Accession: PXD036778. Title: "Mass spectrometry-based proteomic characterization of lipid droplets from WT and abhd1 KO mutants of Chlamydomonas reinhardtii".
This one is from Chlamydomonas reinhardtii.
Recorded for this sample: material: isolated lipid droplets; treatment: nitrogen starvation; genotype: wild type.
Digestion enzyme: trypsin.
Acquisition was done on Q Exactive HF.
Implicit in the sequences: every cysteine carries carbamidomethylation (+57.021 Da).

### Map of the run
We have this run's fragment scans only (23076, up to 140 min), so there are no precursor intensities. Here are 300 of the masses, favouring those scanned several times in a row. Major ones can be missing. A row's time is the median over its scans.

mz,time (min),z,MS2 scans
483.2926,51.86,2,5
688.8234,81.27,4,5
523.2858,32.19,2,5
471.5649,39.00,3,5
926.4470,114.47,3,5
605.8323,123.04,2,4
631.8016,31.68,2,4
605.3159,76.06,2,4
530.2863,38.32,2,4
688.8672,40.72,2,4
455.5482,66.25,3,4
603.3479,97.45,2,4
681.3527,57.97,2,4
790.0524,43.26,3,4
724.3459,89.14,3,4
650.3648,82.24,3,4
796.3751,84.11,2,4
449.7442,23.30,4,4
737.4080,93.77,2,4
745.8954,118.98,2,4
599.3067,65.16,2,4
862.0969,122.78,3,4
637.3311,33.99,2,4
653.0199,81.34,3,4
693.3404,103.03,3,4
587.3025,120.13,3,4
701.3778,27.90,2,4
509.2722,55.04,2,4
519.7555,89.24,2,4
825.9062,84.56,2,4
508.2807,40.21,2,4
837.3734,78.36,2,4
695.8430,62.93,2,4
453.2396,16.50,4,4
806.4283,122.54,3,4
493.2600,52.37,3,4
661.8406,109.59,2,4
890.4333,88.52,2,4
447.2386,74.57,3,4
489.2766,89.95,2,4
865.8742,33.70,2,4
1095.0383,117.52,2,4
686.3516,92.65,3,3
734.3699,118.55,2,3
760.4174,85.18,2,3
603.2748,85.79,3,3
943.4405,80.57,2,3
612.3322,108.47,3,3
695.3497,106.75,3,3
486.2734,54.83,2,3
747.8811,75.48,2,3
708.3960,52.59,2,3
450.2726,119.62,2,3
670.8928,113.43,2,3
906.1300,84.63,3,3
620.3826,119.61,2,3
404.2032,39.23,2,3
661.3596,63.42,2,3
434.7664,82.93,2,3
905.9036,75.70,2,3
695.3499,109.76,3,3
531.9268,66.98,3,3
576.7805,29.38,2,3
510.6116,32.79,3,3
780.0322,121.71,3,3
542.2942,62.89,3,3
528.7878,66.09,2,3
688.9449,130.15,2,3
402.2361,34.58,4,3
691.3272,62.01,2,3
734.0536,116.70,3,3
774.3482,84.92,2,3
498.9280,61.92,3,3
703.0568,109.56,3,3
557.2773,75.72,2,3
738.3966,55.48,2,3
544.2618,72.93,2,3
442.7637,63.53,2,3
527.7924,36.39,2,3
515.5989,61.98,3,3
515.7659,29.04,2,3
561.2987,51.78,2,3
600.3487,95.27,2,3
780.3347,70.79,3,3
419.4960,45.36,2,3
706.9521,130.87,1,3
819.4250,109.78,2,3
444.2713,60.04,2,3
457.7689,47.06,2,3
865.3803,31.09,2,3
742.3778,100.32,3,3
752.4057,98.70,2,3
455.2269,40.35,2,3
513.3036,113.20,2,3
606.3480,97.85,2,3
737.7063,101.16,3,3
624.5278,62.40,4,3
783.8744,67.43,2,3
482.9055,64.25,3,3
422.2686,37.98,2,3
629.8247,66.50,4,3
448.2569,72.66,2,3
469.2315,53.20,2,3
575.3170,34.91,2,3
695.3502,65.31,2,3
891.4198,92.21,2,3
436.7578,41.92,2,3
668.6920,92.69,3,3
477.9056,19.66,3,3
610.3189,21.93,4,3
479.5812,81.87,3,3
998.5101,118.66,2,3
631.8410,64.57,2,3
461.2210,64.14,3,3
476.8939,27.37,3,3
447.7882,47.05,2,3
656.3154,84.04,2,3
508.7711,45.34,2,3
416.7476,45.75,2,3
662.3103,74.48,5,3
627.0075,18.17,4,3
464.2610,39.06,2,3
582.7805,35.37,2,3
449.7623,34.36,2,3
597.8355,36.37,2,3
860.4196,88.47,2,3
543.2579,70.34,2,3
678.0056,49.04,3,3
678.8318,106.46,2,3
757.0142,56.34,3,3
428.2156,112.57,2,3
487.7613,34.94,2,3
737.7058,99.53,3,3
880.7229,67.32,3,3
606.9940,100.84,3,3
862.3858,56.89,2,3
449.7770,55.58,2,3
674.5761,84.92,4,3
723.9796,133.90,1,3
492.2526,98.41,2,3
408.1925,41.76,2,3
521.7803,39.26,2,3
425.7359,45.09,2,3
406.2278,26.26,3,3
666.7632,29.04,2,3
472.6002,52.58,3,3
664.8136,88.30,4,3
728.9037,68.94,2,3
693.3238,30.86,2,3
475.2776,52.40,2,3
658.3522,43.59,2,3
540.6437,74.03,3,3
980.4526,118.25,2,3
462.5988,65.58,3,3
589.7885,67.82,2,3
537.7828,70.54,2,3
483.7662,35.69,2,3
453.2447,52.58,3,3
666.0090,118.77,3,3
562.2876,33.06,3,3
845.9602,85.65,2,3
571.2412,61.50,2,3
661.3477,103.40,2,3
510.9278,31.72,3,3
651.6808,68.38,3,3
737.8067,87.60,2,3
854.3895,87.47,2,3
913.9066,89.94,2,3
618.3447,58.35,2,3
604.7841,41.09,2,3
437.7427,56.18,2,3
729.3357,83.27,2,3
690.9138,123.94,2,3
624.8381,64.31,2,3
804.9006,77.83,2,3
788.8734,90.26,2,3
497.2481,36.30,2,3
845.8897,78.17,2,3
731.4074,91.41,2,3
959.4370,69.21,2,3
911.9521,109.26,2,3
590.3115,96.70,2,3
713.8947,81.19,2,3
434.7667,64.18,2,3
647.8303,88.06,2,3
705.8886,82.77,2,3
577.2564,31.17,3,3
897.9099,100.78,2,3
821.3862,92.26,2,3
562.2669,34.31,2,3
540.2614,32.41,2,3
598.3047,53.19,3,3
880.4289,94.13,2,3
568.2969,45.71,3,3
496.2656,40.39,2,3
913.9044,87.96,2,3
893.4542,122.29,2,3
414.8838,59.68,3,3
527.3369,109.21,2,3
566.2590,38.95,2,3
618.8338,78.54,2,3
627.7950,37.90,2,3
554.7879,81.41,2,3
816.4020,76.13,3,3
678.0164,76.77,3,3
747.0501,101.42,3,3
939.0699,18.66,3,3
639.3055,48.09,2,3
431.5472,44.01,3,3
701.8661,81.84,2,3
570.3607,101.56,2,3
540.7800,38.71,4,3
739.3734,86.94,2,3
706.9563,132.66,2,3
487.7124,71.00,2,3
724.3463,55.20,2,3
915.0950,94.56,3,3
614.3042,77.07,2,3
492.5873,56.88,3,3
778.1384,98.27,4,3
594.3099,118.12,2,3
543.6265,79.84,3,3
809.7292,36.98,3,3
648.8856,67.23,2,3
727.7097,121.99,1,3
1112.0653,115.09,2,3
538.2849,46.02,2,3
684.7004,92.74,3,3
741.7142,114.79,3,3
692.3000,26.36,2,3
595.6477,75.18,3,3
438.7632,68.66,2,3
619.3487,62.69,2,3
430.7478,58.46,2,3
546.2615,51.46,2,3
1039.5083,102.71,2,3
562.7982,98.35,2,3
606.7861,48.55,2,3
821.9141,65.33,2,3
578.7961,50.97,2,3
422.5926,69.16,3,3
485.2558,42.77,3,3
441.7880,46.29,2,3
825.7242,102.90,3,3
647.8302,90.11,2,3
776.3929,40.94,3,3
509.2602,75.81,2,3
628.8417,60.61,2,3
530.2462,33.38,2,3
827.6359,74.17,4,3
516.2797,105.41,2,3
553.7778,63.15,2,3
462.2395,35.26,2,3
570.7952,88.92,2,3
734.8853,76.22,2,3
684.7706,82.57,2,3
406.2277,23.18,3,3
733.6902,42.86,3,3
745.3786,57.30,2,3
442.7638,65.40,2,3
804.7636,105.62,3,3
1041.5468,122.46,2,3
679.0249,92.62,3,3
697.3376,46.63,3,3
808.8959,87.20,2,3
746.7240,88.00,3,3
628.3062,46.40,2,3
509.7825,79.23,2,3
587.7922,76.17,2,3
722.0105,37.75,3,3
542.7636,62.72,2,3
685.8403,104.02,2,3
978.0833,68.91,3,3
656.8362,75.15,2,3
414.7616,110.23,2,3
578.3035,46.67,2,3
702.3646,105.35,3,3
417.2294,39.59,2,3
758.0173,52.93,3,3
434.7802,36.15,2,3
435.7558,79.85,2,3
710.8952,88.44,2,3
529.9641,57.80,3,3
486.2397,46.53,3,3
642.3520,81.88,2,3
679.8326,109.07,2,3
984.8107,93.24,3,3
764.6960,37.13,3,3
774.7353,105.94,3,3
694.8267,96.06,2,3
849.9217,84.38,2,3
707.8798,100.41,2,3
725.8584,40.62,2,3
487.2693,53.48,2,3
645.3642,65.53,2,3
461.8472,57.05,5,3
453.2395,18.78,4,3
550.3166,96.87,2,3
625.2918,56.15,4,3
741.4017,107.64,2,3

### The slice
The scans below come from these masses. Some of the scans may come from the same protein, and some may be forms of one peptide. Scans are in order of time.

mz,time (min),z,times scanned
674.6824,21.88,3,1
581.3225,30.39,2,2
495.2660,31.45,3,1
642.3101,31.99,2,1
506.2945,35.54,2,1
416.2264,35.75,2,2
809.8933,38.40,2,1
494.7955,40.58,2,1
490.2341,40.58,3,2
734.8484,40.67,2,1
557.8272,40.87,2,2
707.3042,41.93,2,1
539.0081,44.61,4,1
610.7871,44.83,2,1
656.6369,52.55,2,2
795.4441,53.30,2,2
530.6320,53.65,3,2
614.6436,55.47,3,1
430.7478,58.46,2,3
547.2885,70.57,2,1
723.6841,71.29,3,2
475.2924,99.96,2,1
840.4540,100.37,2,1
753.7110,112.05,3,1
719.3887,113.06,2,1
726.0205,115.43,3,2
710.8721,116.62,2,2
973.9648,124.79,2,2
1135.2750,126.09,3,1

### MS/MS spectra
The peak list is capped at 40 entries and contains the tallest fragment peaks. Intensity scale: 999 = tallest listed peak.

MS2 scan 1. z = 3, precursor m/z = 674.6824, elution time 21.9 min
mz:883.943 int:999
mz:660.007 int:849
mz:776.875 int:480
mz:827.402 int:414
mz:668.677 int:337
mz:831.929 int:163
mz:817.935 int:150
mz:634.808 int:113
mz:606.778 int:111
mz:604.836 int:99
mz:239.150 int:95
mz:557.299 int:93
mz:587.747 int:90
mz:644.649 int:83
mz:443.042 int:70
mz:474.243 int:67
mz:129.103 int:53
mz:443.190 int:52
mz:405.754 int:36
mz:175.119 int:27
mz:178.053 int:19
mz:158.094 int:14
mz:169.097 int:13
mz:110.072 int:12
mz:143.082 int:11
Ion assignments:
175.12: y1
474.24: y6
606.78: y18 2+
776.88: y21 2+
827.40: y22 2+
883.94: y23 2+
405.75: b7 2+
831.93: b21 2+
158.09: y1-NH3
239.15: b2-NH3
668.68: precursor-H2O 3+
Assignment: VRLTPSRPGGGGGGGGGGAGGAGGR
Certainty: probable, 90%
Lower-ranked matches: n/a

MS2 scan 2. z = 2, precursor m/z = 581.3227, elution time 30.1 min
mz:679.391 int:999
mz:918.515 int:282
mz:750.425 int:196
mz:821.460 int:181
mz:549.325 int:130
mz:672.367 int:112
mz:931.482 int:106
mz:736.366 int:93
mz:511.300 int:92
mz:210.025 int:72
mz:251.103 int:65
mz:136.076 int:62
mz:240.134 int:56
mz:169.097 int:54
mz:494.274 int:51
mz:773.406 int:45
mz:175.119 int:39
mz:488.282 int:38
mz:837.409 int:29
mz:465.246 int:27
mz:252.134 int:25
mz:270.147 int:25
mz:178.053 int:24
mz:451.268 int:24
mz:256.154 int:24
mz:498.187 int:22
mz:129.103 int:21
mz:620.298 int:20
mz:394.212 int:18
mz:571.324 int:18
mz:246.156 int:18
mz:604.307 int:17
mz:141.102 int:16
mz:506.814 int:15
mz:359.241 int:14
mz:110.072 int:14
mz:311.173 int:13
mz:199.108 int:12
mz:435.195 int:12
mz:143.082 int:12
Ion assignments:
175.12: y1
246.16: y2
511.30: y5
679.39: y7
750.43: y8
821.46: y9
918.52: y10
143.08: b2
494.27: y5-NH3
394.21: b5-H2O
465.25: b6-H2O
141.10: internal PA-CO
169.10: internal PA
199.11: internal TP
240.13: internal PAA
252.13: internal ATP-H2O
270.15: internal ATP
311.17: internal AAPA
Assignment: AATPAAPAPPAAR
Certainty: confident, 99%
Lower-ranked matches: n/a

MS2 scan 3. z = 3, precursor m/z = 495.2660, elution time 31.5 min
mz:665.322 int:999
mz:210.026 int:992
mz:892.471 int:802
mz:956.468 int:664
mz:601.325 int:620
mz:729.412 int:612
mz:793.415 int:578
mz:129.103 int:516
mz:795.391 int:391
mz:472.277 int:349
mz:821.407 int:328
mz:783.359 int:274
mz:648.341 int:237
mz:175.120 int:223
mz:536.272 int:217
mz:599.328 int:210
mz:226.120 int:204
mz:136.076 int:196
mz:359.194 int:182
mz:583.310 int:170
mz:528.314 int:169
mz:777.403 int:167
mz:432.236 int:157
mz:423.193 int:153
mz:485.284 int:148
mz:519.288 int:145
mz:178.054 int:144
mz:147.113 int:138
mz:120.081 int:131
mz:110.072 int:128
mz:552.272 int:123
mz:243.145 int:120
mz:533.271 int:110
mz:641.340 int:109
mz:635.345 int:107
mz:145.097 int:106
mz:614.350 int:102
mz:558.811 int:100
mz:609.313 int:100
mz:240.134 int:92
Ion assignments:
147.11: y1
423.19: y3
536.27: y4
665.32: y5
793.42: y6
956.47: y7
599.33: y9 2+
528.31: b5
129.10: y1-H2O
359.19: y3-CH4SO
472.28: y4-CH4SO
729.41: y6-CH4SO
145.10: a2
136.08: immonium Y
Assignment: ATNKLYKEIM[+15.9949]EK
Certainty: confident, 99%
Lower-ranked matches: n/a

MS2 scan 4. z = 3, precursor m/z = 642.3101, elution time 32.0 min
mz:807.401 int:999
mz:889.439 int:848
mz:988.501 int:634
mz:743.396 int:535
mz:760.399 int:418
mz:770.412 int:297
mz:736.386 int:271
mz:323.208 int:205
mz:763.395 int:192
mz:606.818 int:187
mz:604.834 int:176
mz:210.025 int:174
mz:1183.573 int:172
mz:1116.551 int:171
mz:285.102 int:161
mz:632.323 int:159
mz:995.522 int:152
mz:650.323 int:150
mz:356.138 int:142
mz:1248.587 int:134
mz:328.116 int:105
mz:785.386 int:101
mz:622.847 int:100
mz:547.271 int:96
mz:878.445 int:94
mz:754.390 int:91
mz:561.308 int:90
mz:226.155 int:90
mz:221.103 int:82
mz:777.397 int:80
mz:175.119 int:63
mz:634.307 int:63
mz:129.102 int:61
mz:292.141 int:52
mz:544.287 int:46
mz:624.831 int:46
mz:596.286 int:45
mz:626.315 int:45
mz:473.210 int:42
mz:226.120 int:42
Ion assignments:
807.40: y7
785.39: y14 2+
889.44: y16 2+
285.10: b2
356.14: b3
129.10: y1-H2O
547.27: y5-CH4SO
743.40: y7-CH4SO
221.10: b2-CH4SO
292.14: b3-CH4SO
323.21: internal PPK
328.12: internal PDD
Assignment: M[+15.9949]HAPPKPDDIPVM[+15.9949]ETSK
Certainty: probable, 90%
Lower-ranked matches: n/a

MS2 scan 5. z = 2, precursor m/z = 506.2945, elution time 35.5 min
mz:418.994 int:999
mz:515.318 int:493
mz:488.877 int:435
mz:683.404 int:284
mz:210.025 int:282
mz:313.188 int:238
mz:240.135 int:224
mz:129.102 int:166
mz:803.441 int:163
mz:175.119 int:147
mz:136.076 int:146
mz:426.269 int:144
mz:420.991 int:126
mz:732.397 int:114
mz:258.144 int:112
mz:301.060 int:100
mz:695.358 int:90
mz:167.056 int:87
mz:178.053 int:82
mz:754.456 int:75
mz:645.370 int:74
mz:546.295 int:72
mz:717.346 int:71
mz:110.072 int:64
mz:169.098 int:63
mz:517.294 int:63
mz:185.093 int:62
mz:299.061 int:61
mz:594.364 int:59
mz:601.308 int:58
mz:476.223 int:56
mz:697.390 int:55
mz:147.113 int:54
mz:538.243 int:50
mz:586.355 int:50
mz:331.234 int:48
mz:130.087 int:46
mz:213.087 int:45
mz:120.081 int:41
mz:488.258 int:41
Ion assignments:
331.23: y3
515.32: y5
586.36: y6
683.40: y7
754.46: y8
258.14: b3
240.14: b3-H2O
313.19: internal PSK
426.27: internal PSKL
594.36: internal PAPSKL
Assignment: ASVAPAPSKLA
Certainty: confident, 99%
Lower-ranked matches: n/a

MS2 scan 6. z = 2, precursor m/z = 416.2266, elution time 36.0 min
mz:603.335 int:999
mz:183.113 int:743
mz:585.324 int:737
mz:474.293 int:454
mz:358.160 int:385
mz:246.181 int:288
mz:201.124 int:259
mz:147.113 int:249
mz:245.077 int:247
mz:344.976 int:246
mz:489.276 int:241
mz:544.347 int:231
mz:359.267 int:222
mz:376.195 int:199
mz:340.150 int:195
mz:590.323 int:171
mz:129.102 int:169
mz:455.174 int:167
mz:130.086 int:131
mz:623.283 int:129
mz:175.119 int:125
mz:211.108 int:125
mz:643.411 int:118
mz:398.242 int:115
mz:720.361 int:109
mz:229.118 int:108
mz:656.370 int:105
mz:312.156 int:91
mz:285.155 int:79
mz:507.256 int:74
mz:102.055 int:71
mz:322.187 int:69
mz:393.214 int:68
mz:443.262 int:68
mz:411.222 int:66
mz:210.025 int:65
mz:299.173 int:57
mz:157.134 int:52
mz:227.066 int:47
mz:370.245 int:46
Ion assignments:
147.11: y1
246.18: y2
359.27: y3
474.29: y4
603.34: y5
229.12: b2
358.16: b3
129.10: y1-H2O
130.09: y1-NH3
585.32: y5-H2O
211.11: b2-H2O
340.15: b3-H2O
455.17: b4-H2O
102.06: a1
201.12: a2
227.07: internal ED-H2O
245.08: internal ED
Assignment: EVEDLVK
Certainty: confident, 99%
Lower-ranked matches: n/a

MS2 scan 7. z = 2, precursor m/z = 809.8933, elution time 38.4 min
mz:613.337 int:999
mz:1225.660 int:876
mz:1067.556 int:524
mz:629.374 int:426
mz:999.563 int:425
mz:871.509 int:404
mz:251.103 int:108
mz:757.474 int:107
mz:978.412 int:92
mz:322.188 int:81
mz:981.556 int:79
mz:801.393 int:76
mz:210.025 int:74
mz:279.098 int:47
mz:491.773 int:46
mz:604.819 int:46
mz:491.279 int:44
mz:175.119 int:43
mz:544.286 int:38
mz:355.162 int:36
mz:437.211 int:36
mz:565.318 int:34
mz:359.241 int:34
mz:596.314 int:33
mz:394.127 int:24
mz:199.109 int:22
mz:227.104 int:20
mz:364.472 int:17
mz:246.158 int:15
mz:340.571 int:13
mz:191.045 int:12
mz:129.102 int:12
Ion assignments:
175.12: y1
246.16: y2
359.24: y3
629.37: y6
757.47: y7
871.51: y8
999.56: y9
1225.66: y11
613.34: y11 2+
279.10: b2
394.13: b3
491.77: y9-NH3 2+
604.82: y11-NH3 2+
251.10: a2
801.39: precursor-NH3 2+
199.11: internal PE-CO
227.10: internal PE
355.16: internal PEQ
Assignment: DYDPEQNKGNVLAR
Certainty: confident, 99%
Lower-ranked matches: n/a

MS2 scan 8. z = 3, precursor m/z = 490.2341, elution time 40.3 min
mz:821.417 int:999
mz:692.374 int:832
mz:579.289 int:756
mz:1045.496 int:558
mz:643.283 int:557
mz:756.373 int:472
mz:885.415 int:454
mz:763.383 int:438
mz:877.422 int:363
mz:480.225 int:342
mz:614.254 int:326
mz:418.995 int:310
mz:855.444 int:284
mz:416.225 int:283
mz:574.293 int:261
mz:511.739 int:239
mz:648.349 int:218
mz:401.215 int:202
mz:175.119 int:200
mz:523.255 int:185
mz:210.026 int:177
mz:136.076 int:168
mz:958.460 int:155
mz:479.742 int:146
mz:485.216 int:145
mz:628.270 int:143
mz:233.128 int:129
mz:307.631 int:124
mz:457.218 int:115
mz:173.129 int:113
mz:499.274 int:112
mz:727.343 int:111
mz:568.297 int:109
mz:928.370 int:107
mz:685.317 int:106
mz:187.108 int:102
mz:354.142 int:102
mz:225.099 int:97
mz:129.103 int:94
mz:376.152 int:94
Ion assignments:
175.12: y1
480.23: y4
643.28: y5
756.37: y6
885.42: y7
511.74: y8 2+
685.32: y11 2+
416.23: y4-CH4SO
579.29: y5-CH4SO
692.37: y6-CH4SO
821.42: y7-CH4SO
479.74: y8-CH4SO 2+
628.27: y10-NH3 2+
354.14: internal SHE
485.22: internal PYSH
614.25: internal PYSHE
727.34: internal PYSHEL
136.08: immonium Y
Assignment: VPYSHELYAM[+15.9949]SR
Certainty: confident, 99%
Lower-ranked matches: n/a

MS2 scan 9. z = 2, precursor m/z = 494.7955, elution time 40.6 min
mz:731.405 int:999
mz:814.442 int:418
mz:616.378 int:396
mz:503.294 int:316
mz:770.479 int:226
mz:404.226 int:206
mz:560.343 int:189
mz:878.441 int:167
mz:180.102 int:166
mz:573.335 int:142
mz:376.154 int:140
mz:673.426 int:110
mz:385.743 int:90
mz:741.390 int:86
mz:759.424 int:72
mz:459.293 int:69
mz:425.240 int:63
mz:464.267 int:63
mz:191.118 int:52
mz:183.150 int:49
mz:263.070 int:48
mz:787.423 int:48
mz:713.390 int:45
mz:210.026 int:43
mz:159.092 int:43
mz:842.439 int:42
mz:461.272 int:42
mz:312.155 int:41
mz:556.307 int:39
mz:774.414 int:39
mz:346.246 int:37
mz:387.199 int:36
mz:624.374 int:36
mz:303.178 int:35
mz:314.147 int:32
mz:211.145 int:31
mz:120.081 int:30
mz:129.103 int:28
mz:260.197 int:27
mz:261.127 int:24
Ion assignments:
346.25: y3
461.27: y4
560.34: y5
673.43: y6
770.48: y7
385.74: y7 2+
129.10: y1-H2O
191.12: a2
120.08: immonium F
Assignment: AFPIVDAKK
Certainty: confident, 99%
Lower-ranked matches: n/a

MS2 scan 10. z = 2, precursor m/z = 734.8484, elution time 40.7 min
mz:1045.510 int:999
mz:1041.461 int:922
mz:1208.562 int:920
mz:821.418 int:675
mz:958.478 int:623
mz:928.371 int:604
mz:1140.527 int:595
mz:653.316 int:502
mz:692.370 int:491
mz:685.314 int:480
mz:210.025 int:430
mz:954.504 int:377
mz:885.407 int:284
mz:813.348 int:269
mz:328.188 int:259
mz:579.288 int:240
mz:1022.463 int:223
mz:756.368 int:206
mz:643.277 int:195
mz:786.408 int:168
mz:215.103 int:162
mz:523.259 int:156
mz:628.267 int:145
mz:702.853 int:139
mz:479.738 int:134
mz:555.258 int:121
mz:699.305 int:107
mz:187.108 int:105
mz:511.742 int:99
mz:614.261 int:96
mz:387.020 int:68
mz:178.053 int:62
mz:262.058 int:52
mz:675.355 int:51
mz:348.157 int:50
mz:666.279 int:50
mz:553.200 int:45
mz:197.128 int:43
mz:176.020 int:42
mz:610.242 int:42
Same neutral mass as scan 8, at another charge and at about the same time. The peaks in common include that scan's y5, y6, y7, y8 2+ and y11 2+.
Ion assignments:
643.28: y5
756.37: y6
885.41: y7
1022.46: y8
511.74: y8 2+
555.26: y9 2+
685.31: y11 2+
197.13: b2
579.29: y5-CH4SO
692.37: y6-CH4SO
821.42: y7-CH4SO
958.48: y8-CH4SO
479.74: y8-CH4SO 2+
1045.51: y9-CH4SO
523.26: y9-CH4SO 2+
1208.56: y10-CH4SO
628.27: y10-NH3 2+
653.32: y11-CH4SO 2+
348.16: b6-H2O 2+
Assignment: VPYSHELYAM[+15.9949]SR
Certainty: confident, 99%
Lower-ranked matches: n/a

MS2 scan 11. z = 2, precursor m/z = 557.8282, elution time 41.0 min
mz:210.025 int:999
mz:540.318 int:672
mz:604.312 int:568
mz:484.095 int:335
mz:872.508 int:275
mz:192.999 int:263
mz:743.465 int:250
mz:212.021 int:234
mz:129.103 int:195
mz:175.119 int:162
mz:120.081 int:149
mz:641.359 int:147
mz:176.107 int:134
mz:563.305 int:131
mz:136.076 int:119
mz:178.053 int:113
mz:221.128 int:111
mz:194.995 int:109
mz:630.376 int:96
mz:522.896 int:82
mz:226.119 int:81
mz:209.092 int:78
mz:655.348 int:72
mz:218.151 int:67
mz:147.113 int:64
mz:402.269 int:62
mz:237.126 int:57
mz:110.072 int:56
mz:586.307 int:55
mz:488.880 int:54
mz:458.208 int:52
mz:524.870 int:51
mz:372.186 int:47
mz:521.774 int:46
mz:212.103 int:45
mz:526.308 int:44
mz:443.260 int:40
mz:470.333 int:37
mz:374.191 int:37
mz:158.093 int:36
Ion assignments:
147.11: y1
218.15: y2
402.27: y4
630.38: y6
743.47: y7
872.51: y8
372.19: b3
129.10: y1-H2O
226.12: b2-NH3
Assignment: NKELVEALAK
Certainty: confident, 99%
Lower-ranked matches: n/a

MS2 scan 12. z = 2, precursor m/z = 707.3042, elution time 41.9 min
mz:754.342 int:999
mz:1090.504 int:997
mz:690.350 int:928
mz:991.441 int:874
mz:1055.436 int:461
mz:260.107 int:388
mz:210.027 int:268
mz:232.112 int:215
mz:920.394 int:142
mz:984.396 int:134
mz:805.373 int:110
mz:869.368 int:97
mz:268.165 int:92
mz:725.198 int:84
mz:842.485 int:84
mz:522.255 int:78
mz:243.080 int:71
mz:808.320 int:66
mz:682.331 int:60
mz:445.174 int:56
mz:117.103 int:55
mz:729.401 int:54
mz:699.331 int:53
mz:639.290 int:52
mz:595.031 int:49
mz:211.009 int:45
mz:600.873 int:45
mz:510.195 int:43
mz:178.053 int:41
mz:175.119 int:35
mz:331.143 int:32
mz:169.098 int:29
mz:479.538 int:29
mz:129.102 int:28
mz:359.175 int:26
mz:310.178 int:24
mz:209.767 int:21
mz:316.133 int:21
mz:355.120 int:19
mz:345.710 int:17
Ion assignments:
310.18: y2
754.34: y6
869.37: y7
984.40: y8
1055.44: y9
260.11: b2
359.18: b3
129.10: y1-H2O
522.26: y4-CH4SO
639.29: y5-H2O
690.35: y6-CH4SO
805.37: y7-CH4SO
920.39: y8-CH4SO
991.44: y9-CH4SO
1090.50: y10-CH4SO
232.11: a2
316.13: internal PAM[+15.9949]
331.14: internal CVA
445.17: internal PAM[+15.9949]E
Assignment: VCVADDPAM[+15.9949]EYK
Certainty: confident, 99%
Lower-ranked matches: n/a

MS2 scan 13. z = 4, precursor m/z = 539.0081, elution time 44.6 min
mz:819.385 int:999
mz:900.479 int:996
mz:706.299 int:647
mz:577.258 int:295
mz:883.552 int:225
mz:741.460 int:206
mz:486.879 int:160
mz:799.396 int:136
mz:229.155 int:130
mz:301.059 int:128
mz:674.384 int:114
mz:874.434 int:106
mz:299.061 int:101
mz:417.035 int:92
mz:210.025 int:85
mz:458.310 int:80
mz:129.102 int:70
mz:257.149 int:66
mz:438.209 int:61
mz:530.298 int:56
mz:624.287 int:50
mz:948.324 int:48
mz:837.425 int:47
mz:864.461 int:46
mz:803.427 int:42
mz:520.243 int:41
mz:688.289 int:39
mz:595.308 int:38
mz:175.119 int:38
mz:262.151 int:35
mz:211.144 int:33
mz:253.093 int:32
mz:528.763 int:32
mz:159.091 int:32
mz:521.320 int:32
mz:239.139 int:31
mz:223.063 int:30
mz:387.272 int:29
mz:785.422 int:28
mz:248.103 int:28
Ion assignments:
175.12: y1
387.27: y3
458.31: y4
674.38: y6
803.43: y7
900.48: y8
438.21: b4
624.29: b5
785.42: y7-H2O
159.09: immonium W
Assignment: GKHDWPEDCKPESEALVR
Certainty: probable, 90%
Lower-ranked matches: n/a

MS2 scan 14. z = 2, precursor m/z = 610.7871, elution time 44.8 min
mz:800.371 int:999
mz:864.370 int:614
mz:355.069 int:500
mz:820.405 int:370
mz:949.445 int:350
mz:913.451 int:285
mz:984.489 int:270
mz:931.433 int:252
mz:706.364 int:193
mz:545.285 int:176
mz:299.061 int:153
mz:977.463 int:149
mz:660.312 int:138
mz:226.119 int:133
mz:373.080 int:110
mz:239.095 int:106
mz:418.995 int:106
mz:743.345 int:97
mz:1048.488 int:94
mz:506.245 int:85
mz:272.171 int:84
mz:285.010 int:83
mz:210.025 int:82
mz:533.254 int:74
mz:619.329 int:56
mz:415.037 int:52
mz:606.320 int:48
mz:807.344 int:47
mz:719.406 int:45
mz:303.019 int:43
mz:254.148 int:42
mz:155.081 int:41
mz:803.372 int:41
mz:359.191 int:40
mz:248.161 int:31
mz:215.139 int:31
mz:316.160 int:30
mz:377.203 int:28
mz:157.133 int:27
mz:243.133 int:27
Ion assignments:
272.17: y2
545.29: y4
660.31: y5
807.34: y6
864.37: y7
1048.49: y9
743.35: y6-CH4SO
800.37: y7-CH4SO
913.45: y8-CH4SO
984.49: y9-CH4SO
155.08: b2-H2O
226.12: b3-H2O
Assignment: ATAIGM[+15.9949]DCIPR
Certainty: probable, 90%
Lower-ranked matches: n/a

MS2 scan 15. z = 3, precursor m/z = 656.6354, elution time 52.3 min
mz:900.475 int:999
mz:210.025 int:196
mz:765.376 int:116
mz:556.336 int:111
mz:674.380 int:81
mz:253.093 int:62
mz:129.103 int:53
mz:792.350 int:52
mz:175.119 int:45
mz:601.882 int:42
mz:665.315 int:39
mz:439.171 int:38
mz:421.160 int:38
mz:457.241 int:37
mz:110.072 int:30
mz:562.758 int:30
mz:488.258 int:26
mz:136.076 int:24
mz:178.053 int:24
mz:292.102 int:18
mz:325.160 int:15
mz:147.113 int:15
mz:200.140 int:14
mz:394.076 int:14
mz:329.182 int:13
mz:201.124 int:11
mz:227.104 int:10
Relative to scan 13, the neutral mass is about 185.12 Da lighter. Recurring here: scan 13's y1, y6 and y8. Shifted by that mass: that scan's b4 to 253.09 (b2 here), b5 to 439.17 (b3 here).
Ion assignments:
175.12: y1
674.38: y6
900.48: y8
765.38: y13 2+
253.09: b2
439.17: b3
329.18: y6-NH3 2+
421.16: b3-H2O
227.10: internal PE
110.07: immonium H
Assignment: HDWPEDCKPESEALVR
Certainty: probable, 90%
Lower-ranked matches: n/a

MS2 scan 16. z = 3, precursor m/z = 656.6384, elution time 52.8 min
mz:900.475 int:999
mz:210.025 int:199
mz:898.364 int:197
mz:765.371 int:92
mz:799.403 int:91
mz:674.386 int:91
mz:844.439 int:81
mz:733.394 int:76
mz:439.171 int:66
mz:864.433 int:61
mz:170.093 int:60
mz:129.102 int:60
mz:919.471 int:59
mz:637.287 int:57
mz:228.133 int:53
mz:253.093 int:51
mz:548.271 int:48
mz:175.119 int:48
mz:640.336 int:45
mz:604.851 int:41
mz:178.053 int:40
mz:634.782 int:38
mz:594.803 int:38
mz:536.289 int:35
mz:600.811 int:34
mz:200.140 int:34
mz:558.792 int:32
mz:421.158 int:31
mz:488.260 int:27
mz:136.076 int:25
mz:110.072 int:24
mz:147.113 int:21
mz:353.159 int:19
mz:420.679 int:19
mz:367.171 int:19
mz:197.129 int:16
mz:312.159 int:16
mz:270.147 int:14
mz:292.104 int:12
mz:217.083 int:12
The same precursor as scan 15. The peaks in common include scan 15's b2, b3, y1, y6, y8 and y13 2+.
Ion assignments:
175.12: y1
674.39: y6
900.48: y8
594.80: y10 2+
765.37: y13 2+
253.09: b2
439.17: b3
421.16: b3-H2O
217.08: internal ES
110.07: immonium H
Assignment: HDWPEDCKPESEALVR
Certainty: probable, 90%
Lower-ranked matches: n/a

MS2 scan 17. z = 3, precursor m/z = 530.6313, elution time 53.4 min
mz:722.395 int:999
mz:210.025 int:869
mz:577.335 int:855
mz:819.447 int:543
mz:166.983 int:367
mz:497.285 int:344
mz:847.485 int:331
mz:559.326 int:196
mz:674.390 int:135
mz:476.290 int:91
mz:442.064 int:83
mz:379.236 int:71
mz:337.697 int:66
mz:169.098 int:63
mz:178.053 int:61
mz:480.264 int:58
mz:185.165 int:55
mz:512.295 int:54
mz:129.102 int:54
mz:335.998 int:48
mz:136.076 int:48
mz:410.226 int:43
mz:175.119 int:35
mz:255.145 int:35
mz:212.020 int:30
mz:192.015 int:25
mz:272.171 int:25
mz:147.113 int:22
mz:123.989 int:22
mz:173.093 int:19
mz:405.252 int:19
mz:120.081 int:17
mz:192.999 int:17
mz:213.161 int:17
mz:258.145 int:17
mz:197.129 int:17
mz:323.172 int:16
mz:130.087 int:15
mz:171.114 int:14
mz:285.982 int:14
Ion assignments:
175.12: y1
272.17: y2
497.29: y4
722.40: y6
819.45: y7
410.23: y7 2+
577.34: b6
674.39: b7
255.15: y2-NH3
559.33: b6-H2O
171.11: a2
169.10: internal AP
323.17: internal PPQ
379.24: internal PPLA
405.25: internal PPPL
476.29: internal PPPLA
Assignment: TPPPLAPPPPQPQPR
Certainty: confident, 99%
Lower-ranked matches: n/a

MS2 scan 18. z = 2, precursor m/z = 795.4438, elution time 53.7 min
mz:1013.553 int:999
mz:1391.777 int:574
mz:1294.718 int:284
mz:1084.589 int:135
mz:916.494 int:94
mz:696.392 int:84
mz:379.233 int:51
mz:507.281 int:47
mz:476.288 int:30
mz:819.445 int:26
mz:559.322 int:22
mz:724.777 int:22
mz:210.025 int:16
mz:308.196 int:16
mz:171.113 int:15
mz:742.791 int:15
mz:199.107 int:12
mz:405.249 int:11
Ion assignments:
819.45: y7
916.49: y8
1013.55: y9
507.28: y9 2+
1084.59: y10
1294.72: y12
1391.78: y13
696.39: y13 2+
199.11: b2
559.32: b6-H2O
171.11: a2
308.20: internal PPL
379.23: internal PPLA
405.25: internal PPPL
476.29: internal PPPLA
Assignment: TPPPLAPPPPQPQPR
Certainty: probable, 90%
Lower-ranked matches: n/a

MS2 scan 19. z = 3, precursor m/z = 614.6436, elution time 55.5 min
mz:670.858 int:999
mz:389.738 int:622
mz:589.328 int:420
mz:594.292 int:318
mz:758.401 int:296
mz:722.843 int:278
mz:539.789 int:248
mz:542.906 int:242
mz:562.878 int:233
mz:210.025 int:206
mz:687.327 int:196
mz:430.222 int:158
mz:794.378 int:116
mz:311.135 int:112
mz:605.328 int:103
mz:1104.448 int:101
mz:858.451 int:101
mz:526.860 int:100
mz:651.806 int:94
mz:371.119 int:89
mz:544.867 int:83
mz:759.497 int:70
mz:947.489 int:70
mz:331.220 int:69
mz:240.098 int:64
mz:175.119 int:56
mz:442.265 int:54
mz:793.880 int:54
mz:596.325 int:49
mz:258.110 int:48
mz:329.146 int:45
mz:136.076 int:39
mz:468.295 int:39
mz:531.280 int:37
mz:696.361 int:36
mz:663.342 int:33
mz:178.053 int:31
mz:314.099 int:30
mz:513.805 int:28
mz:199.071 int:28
Ion assignments:
175.12: y1
468.30: y4
389.74: y7 2+
539.79: y10 2+
589.33: y11 2+
670.86: y12 2+
531.28: y10-NH3 2+
199.07: b2-H2O
314.10: b3-H2O
371.12: b4-H2O
1104.45: b11-NH3
136.08: immonium Y
Assignment: ESDGLYVNADGPRPVPR
Certainty: probable, 90%
Lower-ranked matches: n/a

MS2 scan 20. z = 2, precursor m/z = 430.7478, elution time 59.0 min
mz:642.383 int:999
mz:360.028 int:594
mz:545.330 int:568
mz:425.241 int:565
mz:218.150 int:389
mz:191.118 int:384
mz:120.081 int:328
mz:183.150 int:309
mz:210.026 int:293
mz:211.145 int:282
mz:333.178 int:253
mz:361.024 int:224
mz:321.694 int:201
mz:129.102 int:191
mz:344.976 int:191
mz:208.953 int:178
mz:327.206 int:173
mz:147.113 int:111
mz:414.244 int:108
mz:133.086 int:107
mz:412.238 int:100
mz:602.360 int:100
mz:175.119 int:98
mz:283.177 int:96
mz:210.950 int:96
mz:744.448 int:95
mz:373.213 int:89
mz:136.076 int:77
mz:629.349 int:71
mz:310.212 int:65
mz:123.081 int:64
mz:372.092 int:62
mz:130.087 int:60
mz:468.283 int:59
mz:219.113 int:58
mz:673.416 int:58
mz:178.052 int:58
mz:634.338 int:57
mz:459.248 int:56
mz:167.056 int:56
Relative to scan 9, the neutral mass is about 128.10 Da lighter. Shifted by that mass, divided by the ion's charge: that scan's y3 to 218.15 (y2 here), y4 to 333.18 (y3 here), y6 to 545.33 (y5 here), y7 to 642.38 (y6 here), y7 2+ to 321.69 (y6 2+ here).
Ion assignments:
147.11: y1
218.15: y2
333.18: y3
545.33: y5
642.38: y6
321.69: y6 2+
219.11: b2
129.10: y1-H2O
130.09: y1-NH3
191.12: a2
183.15: internal PI-CO
211.15: internal PI
310.21: internal PIV
425.24: internal PIVD
120.08: immonium F
Assignment: AFPIVDAK
Certainty: confident, 99%
Lower-ranked matches: n/a

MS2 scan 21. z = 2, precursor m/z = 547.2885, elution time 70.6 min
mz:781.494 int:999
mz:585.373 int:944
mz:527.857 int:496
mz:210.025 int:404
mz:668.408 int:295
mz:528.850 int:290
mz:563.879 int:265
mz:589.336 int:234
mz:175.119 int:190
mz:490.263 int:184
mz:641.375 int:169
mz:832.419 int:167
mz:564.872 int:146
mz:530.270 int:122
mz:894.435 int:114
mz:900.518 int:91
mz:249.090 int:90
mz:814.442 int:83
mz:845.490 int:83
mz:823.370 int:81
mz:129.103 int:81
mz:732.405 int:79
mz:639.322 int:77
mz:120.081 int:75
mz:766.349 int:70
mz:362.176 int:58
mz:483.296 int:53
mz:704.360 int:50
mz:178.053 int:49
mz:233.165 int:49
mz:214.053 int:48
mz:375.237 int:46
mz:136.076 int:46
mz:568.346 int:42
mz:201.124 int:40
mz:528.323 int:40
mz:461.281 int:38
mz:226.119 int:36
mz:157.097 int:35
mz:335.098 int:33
Ion assignments:
175.12: y1
375.24: y3
585.37: y5
732.41: y6
845.49: y7
249.09: b2
362.18: b3
568.35: y5-NH3
668.41: y6-CH4SO
781.49: y7-CH4SO
Assignment: TM[+15.9949]LM[+15.9949]PLSLR
Certainty: confident, 99%
Lower-ranked matches: n/a

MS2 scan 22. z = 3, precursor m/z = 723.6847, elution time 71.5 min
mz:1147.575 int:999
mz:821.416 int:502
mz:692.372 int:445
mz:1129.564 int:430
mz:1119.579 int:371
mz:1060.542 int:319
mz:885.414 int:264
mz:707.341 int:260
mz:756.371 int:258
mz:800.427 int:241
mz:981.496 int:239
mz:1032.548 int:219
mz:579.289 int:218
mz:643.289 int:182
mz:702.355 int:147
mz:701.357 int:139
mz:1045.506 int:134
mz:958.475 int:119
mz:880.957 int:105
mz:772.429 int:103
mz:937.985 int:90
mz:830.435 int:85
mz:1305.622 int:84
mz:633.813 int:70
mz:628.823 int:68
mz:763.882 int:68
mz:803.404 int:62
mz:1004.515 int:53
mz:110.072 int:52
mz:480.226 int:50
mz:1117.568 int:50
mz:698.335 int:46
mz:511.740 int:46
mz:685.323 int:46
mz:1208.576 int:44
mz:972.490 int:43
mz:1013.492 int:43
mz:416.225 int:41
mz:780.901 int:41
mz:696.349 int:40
Against scan 10, this peptide measures about 700.35 Da heavier. Shared peaks include scan 10's y5, y6, y7 and y8 2+.
Ion assignments:
480.23: y4
643.29: y5
756.37: y6
885.41: y7
511.74: y8 2+
1013.49: y17 2+
701.36: b6
800.43: b7
1060.54: b9
1147.58: b10
707.34: b12 2+
763.88: b13 2+
416.23: y4-CH4SO
579.29: y5-CH4SO
692.37: y6-CH4SO
821.42: y7-CH4SO
958.48: y8-CH4SO
1045.51: y9-CH4SO
1208.58: y10-CH4SO
1305.62: y11-CH4SO
981.50: y17-CH4SO 2+
1129.56: b10-H2O
633.81: b11-H2O 2+
698.34: b12-H2O 2+
772.43: a7
1032.55: a9
1119.58: a10
702.36: precursor-CH4SO 3+
110.07: immonium H
Assignment: [+42.0106]-TSNTVRVPYSHELYAM[+15.9949]SR
Certainty: confident, 99%
Lower-ranked matches: n/a

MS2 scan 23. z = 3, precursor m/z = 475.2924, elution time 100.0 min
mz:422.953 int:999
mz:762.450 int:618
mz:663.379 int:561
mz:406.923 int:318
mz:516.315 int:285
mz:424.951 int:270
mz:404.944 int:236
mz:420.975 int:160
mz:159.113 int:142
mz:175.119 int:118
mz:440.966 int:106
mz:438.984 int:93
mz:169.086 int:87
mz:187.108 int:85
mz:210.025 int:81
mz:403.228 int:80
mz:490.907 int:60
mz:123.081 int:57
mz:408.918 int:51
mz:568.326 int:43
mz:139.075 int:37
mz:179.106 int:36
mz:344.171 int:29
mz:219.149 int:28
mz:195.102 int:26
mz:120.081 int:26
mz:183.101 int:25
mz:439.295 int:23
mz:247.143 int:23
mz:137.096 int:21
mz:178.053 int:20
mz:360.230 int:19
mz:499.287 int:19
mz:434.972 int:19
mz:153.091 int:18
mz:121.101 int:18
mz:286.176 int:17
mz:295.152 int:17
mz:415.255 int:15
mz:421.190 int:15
Ion assignments:
175.12: y1
403.23: y3
516.32: y4
499.29: b5
Assignment: LLANSKIAPLLDR
Certainty: unlikely, 35%
Lower-ranked matches: PGSKLGRVLILDR (unlikely, 5%)

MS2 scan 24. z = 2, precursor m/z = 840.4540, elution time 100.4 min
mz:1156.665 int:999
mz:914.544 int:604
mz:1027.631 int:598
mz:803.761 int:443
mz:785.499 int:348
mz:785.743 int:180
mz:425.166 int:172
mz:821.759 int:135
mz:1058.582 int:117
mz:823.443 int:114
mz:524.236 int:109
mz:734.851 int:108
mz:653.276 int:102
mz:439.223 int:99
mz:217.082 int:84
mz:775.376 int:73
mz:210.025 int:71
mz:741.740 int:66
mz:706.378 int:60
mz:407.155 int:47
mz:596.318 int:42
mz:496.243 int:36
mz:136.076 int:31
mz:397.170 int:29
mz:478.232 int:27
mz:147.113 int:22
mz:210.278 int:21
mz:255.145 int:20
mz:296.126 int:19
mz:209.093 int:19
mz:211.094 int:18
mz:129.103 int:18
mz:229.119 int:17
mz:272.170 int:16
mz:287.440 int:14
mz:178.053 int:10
Ion assignments:
147.11: y1
785.50: y7
914.54: y8
1027.63: y9
1156.67: y10
209.09: b2
296.13: b3
425.17: b4
524.24: b5
653.28: b6
129.10: y1-H2O
407.16: b4-H2O
397.17: a4
496.24: a5
217.08: internal SE
229.12: internal EV
Assignment: [-17.0265]-QPSEVELEALRVQAK
Certainty: confident, 99%
Lower-ranked matches: n/a

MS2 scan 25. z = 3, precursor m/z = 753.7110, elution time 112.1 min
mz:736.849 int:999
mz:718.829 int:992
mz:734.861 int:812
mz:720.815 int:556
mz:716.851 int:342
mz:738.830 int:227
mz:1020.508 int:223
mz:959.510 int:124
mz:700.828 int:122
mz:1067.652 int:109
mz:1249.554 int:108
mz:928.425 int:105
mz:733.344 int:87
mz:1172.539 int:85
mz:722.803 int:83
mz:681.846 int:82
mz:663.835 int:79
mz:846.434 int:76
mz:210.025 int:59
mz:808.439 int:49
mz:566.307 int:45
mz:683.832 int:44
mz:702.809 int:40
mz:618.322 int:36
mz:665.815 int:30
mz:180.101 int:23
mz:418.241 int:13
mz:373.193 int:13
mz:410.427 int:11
Ion assignments:
418.24: y4
618.32: y6
733.34: y7
846.43: y8
959.51: y9
928.43: b8
1172.54: b10
Assignment: VGRTPECQPFQLLDAEVSGR
Certainty: probable, 90%
Lower-ranked matches: n/a

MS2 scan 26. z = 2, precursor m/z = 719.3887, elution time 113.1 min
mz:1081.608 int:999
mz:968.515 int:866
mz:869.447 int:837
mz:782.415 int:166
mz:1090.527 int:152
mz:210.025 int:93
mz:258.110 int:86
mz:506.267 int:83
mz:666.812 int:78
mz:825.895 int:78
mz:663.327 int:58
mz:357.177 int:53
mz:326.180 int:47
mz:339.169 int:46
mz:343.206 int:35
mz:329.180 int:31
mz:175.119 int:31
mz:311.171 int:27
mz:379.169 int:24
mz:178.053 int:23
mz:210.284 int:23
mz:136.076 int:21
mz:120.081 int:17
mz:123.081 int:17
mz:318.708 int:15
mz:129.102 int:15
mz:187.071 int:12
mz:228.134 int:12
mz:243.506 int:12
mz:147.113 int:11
Ion assignments:
175.12: y1
343.21: y3
506.27: y4
782.42: y6
869.45: y7
968.52: y8
1081.61: y9
187.07: b2
258.11: b3
357.18: b4
326.18: y3-NH3
339.17: b4-H2O
329.18: a4
228.13: internal GAV
136.08: immonium Y
Assignment: EGAVLVSYLYPAR
Certainty: confident, 99%
Lower-ranked matches: n/a

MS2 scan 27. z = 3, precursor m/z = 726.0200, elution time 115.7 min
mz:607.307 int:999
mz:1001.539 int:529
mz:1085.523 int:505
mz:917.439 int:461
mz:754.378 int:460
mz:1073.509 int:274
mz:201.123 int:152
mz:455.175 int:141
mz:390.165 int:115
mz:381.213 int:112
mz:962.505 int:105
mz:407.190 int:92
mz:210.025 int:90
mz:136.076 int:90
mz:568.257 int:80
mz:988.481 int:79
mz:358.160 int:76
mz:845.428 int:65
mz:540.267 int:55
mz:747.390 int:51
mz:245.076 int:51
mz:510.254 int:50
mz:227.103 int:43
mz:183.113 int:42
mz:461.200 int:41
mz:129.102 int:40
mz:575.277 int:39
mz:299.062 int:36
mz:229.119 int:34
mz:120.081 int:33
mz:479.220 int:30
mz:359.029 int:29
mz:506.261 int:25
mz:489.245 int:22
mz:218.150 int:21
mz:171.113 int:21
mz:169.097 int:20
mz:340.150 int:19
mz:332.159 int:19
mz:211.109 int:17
Ion assignments:
218.15: y2
381.21: y3
510.25: y4
607.31: y5
754.38: y6
917.44: y7
988.48: y8
1085.52: y9
229.12: b2
358.16: b3
129.10: y1-H2O
211.11: b2-H2O
340.15: b3-H2O
455.18: b4-H2O
568.26: b5-H2O
1073.51: b9-H2O
201.12: a2
169.10: internal PA
227.10: internal PE
245.08: internal ED
332.16: internal PAY
390.17: internal PEY
407.19: internal KYD
461.20: internal PEYA
506.26: internal VKYD
120.08: immonium F
136.08: immonium Y
Assignment: EVEDLVKYDPAYFPEYAK
Certainty: confident, 99%
Lower-ranked matches: n/a

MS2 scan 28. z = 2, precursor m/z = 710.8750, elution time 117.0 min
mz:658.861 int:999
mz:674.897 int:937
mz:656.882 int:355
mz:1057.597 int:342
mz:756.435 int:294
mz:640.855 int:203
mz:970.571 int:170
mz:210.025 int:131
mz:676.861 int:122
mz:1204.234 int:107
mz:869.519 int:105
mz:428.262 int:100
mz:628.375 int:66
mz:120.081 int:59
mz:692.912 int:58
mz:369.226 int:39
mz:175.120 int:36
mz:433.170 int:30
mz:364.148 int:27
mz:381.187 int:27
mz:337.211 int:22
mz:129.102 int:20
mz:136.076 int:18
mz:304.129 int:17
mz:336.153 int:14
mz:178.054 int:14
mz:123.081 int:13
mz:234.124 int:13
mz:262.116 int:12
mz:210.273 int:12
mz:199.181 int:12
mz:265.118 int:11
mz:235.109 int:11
Ion assignments:
175.12: y1
428.26: y4
628.38: y6
756.44: y7
869.52: y8
970.57: y9
1057.60: y10
364.15: b3
433.17: b4-H2O
336.15: a3
120.08: immonium F
Assignment: [+42.0106]-SSFSTLQSLGPVR
Certainty: confident, 99%
Lower-ranked matches: n/a

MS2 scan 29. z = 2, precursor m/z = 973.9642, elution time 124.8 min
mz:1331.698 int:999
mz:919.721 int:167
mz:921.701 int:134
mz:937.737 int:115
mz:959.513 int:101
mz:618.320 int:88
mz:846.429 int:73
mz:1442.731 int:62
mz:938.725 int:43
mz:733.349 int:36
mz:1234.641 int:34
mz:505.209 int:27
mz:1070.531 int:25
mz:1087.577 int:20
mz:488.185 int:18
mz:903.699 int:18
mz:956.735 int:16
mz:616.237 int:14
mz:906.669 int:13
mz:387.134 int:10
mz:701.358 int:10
Against scan 25, this peptide measures about 312.20 Da lighter. The peaks in common include that scan's y6, y7, y8 and y9. Shifted by that mass: that scan's b8 to 616.24 (b5 here).
Ion assignments:
618.32: y6
733.35: y7
846.43: y8
959.51: y9
1087.58: y10
1234.64: y11
1331.70: y12
488.19: b4
616.24: b5
1070.53: y10-NH3
1442.73: y13-NH3
387.13: internal PEC
Assignment: TPECQPFQLLDAEVSGR
Certainty: confident, 99%
Lower-ranked matches: n/a

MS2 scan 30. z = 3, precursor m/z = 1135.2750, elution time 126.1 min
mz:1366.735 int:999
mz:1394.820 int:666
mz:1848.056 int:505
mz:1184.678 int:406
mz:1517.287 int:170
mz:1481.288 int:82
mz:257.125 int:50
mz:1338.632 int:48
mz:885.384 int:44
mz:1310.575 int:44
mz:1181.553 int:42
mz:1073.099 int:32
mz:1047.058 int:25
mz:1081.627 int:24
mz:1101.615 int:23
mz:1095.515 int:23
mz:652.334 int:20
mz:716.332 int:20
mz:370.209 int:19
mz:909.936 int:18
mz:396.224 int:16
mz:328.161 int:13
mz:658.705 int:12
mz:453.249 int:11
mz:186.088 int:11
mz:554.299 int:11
Ion assignments:
1184.68: y11
1394.82: y13
1073.10: y20 2+
1101.62: y21 2+
1366.74: y27 2+
1481.29: y30 2+
186.09: b2
257.13: b3
370.21: b4
Assignment: ANALAGTAPGTSTSGPAEPIKDPIPYANLVVGVPR with an M+2 precursor
Certainty: probable, 90%
Lower-ranked matches: n/a

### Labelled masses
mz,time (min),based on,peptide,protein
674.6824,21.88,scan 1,VRLTPSRPGGGGGGGGGGAGGAGGR,PPM-type phosphatase domain-containing protein (A0A2K3DTX8)
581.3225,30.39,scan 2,AATPAAPAPPAAR,PPM-type phosphatase domain-containing protein (A0A2K3DTX8)
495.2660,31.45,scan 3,ATNKLYKEIM[+15.9949]EK,Putative NADH:ubiquinone oxidoreductase 12.5 kDa subunit (Q6V504)
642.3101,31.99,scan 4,M[+15.9949]HAPPKPDDIPVM[+15.9949]ETSK,NAD(P)H dehydrogenase (quinone) (A8I0H0)
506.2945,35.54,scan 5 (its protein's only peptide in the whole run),ASVAPAPSKLA,Cytochrome b561 domain-containing protein (A0A2K3DVM3) (rests on one peptide)
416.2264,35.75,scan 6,EVEDLVK,Uncharacterized protein (A8JA22)
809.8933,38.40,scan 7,DYDPEQNKGNVLAR,psaB
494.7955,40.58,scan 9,AFPIVDAKK,Putative NADH:ubiquinone oxidoreductase 12.5 kDa subunit (Q6V504)
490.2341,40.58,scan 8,VPYSHELYAM[+15.9949]SR,Putative NADH:ubiquinone oxidoreductase 12.5 kDa subunit (Q6V504)
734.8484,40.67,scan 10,VPYSHELYAM[+15.9949]SR,Putative NADH:ubiquinone oxidoreductase 12.5 kDa subunit (Q6V504)
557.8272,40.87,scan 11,NKELVEALAK,"NAD(P) transhydrogenase, mitochondrial (A8JCP5)"
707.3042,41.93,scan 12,VCVADDPAM[+15.9949]EYK,PPM-type phosphatase domain-containing protein (A0A2K3DTX8)
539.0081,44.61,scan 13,GKHDWPEDCKPESEALVR,Putative NADH:ubiquinone oxidoreductase 12.5 kDa subunit (Q6V504)
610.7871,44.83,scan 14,ATAIGM[+15.9949]DCIPR,"NAD(P) transhydrogenase, mitochondrial (A8JCP5)"
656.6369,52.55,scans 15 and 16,HDWPEDCKPESEALVR,Putative NADH:ubiquinone oxidoreductase 12.5 kDa subunit (Q6V504)
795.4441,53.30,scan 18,TPPPLAPPPPQPQPR,PPM-type phosphatase domain-containing protein (A0A2K3DTX8)
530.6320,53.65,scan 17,TPPPLAPPPPQPQPR,PPM-type phosphatase domain-containing protein (A0A2K3DTX8)
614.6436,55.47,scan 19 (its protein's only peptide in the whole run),ESDGLYVNADGPRPVPR,Lipid desaturase domain-containing protein (A0A2K3CVL1) (rests on one peptide)
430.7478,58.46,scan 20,AFPIVDAK,Putative NADH:ubiquinone oxidoreductase 12.5 kDa subunit (Q6V504)
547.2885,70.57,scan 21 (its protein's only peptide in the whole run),TM[+15.9949]LM[+15.9949]PLSLR,Uncharacterized protein (A0A2K3DYV8) (rests on one peptide)
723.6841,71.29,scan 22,[+42.0106]-TSNTVRVPYSHELYAM[+15.9949]SR,Putative NADH:ubiquinone oxidoreductase 12.5 kDa subunit (Q6V504)
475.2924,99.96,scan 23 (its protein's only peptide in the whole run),LLANSKIAPLLDR (only a guess),"Uncharacterized protein (A0A2K3E4S2), if the peptide is right (rests on one peptide)"
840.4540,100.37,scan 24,[-17.0265]-QPSEVELEALRVQAK,NAD(P)H dehydrogenase (quinone) (A8I0H0)
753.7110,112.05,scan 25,VGRTPECQPFQLLDAEVSGR,PPM-type phosphatase domain-containing protein (A0A2K3DTX8)
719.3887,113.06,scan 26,EGAVLVSYLYPAR,"NAD(P) transhydrogenase, mitochondrial (A8JCP5)"
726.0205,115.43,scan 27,EVEDLVKYDPAYFPEYAK,Uncharacterized protein (A8JA22)
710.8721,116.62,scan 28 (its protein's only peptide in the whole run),[+42.0106]-SSFSTLQSLGPVR,Acyl-CoA dehydrogenase (A0A2K3CVE5) (rests on one peptide)
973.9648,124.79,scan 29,TPECQPFQLLDAEVSGR,PPM-type phosphatase domain-containing protein (A0A2K3DTX8)
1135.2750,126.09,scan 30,ANALAGTAPGTSTSGPAEPIKDPIPYANLVVGVPR with an M+2 precursor,"NAD(P) transhydrogenase, mitochondrial (A8JCP5)"

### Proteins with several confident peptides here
- Scans 1, 2, 12, 17, 18, 25 and 29: 6 peptides of PPM-type phosphatase domain-containing protein (CHLRE_04g212300v5, A0A2K3DTX8). These scans cover residues 202-214, 428-459, 519-543 and 698-712 of its 1080 residues.
- Scans 3, 8, 9, 10, 13, 15, 16, 20 and 22: 7 peptides of Putative NADH:ubiquinone oxidoreductase 12.5 kDa subunit (CHLRE_07g333900v5, Q6V504). These scans cover residues 2-19, 37-66 and 98-106 of its 106 residues.
- Scans 4 and 24: 2 peptides of NAD(P)H dehydrogenase (quinone) (CHLRE_10g456000v5, A8I0H0). These scans cover residues 128-144 and 254-268 of its 279 residues.
- Scans 6 and 27: 2 peptides of Uncharacterized protein (CHLRE_11g467640v5, A8JA22). These scans cover residues 99-116 of its 118 residues.
- Scans 11, 14, 26 and 30: 4 peptides of NAD(P) transhydrogenase, mitochondrial (CHLRE_01g054500v5, A8JCP5). These scans cover residues 41-75, 154-176 and 179-189 of its 1094 residues.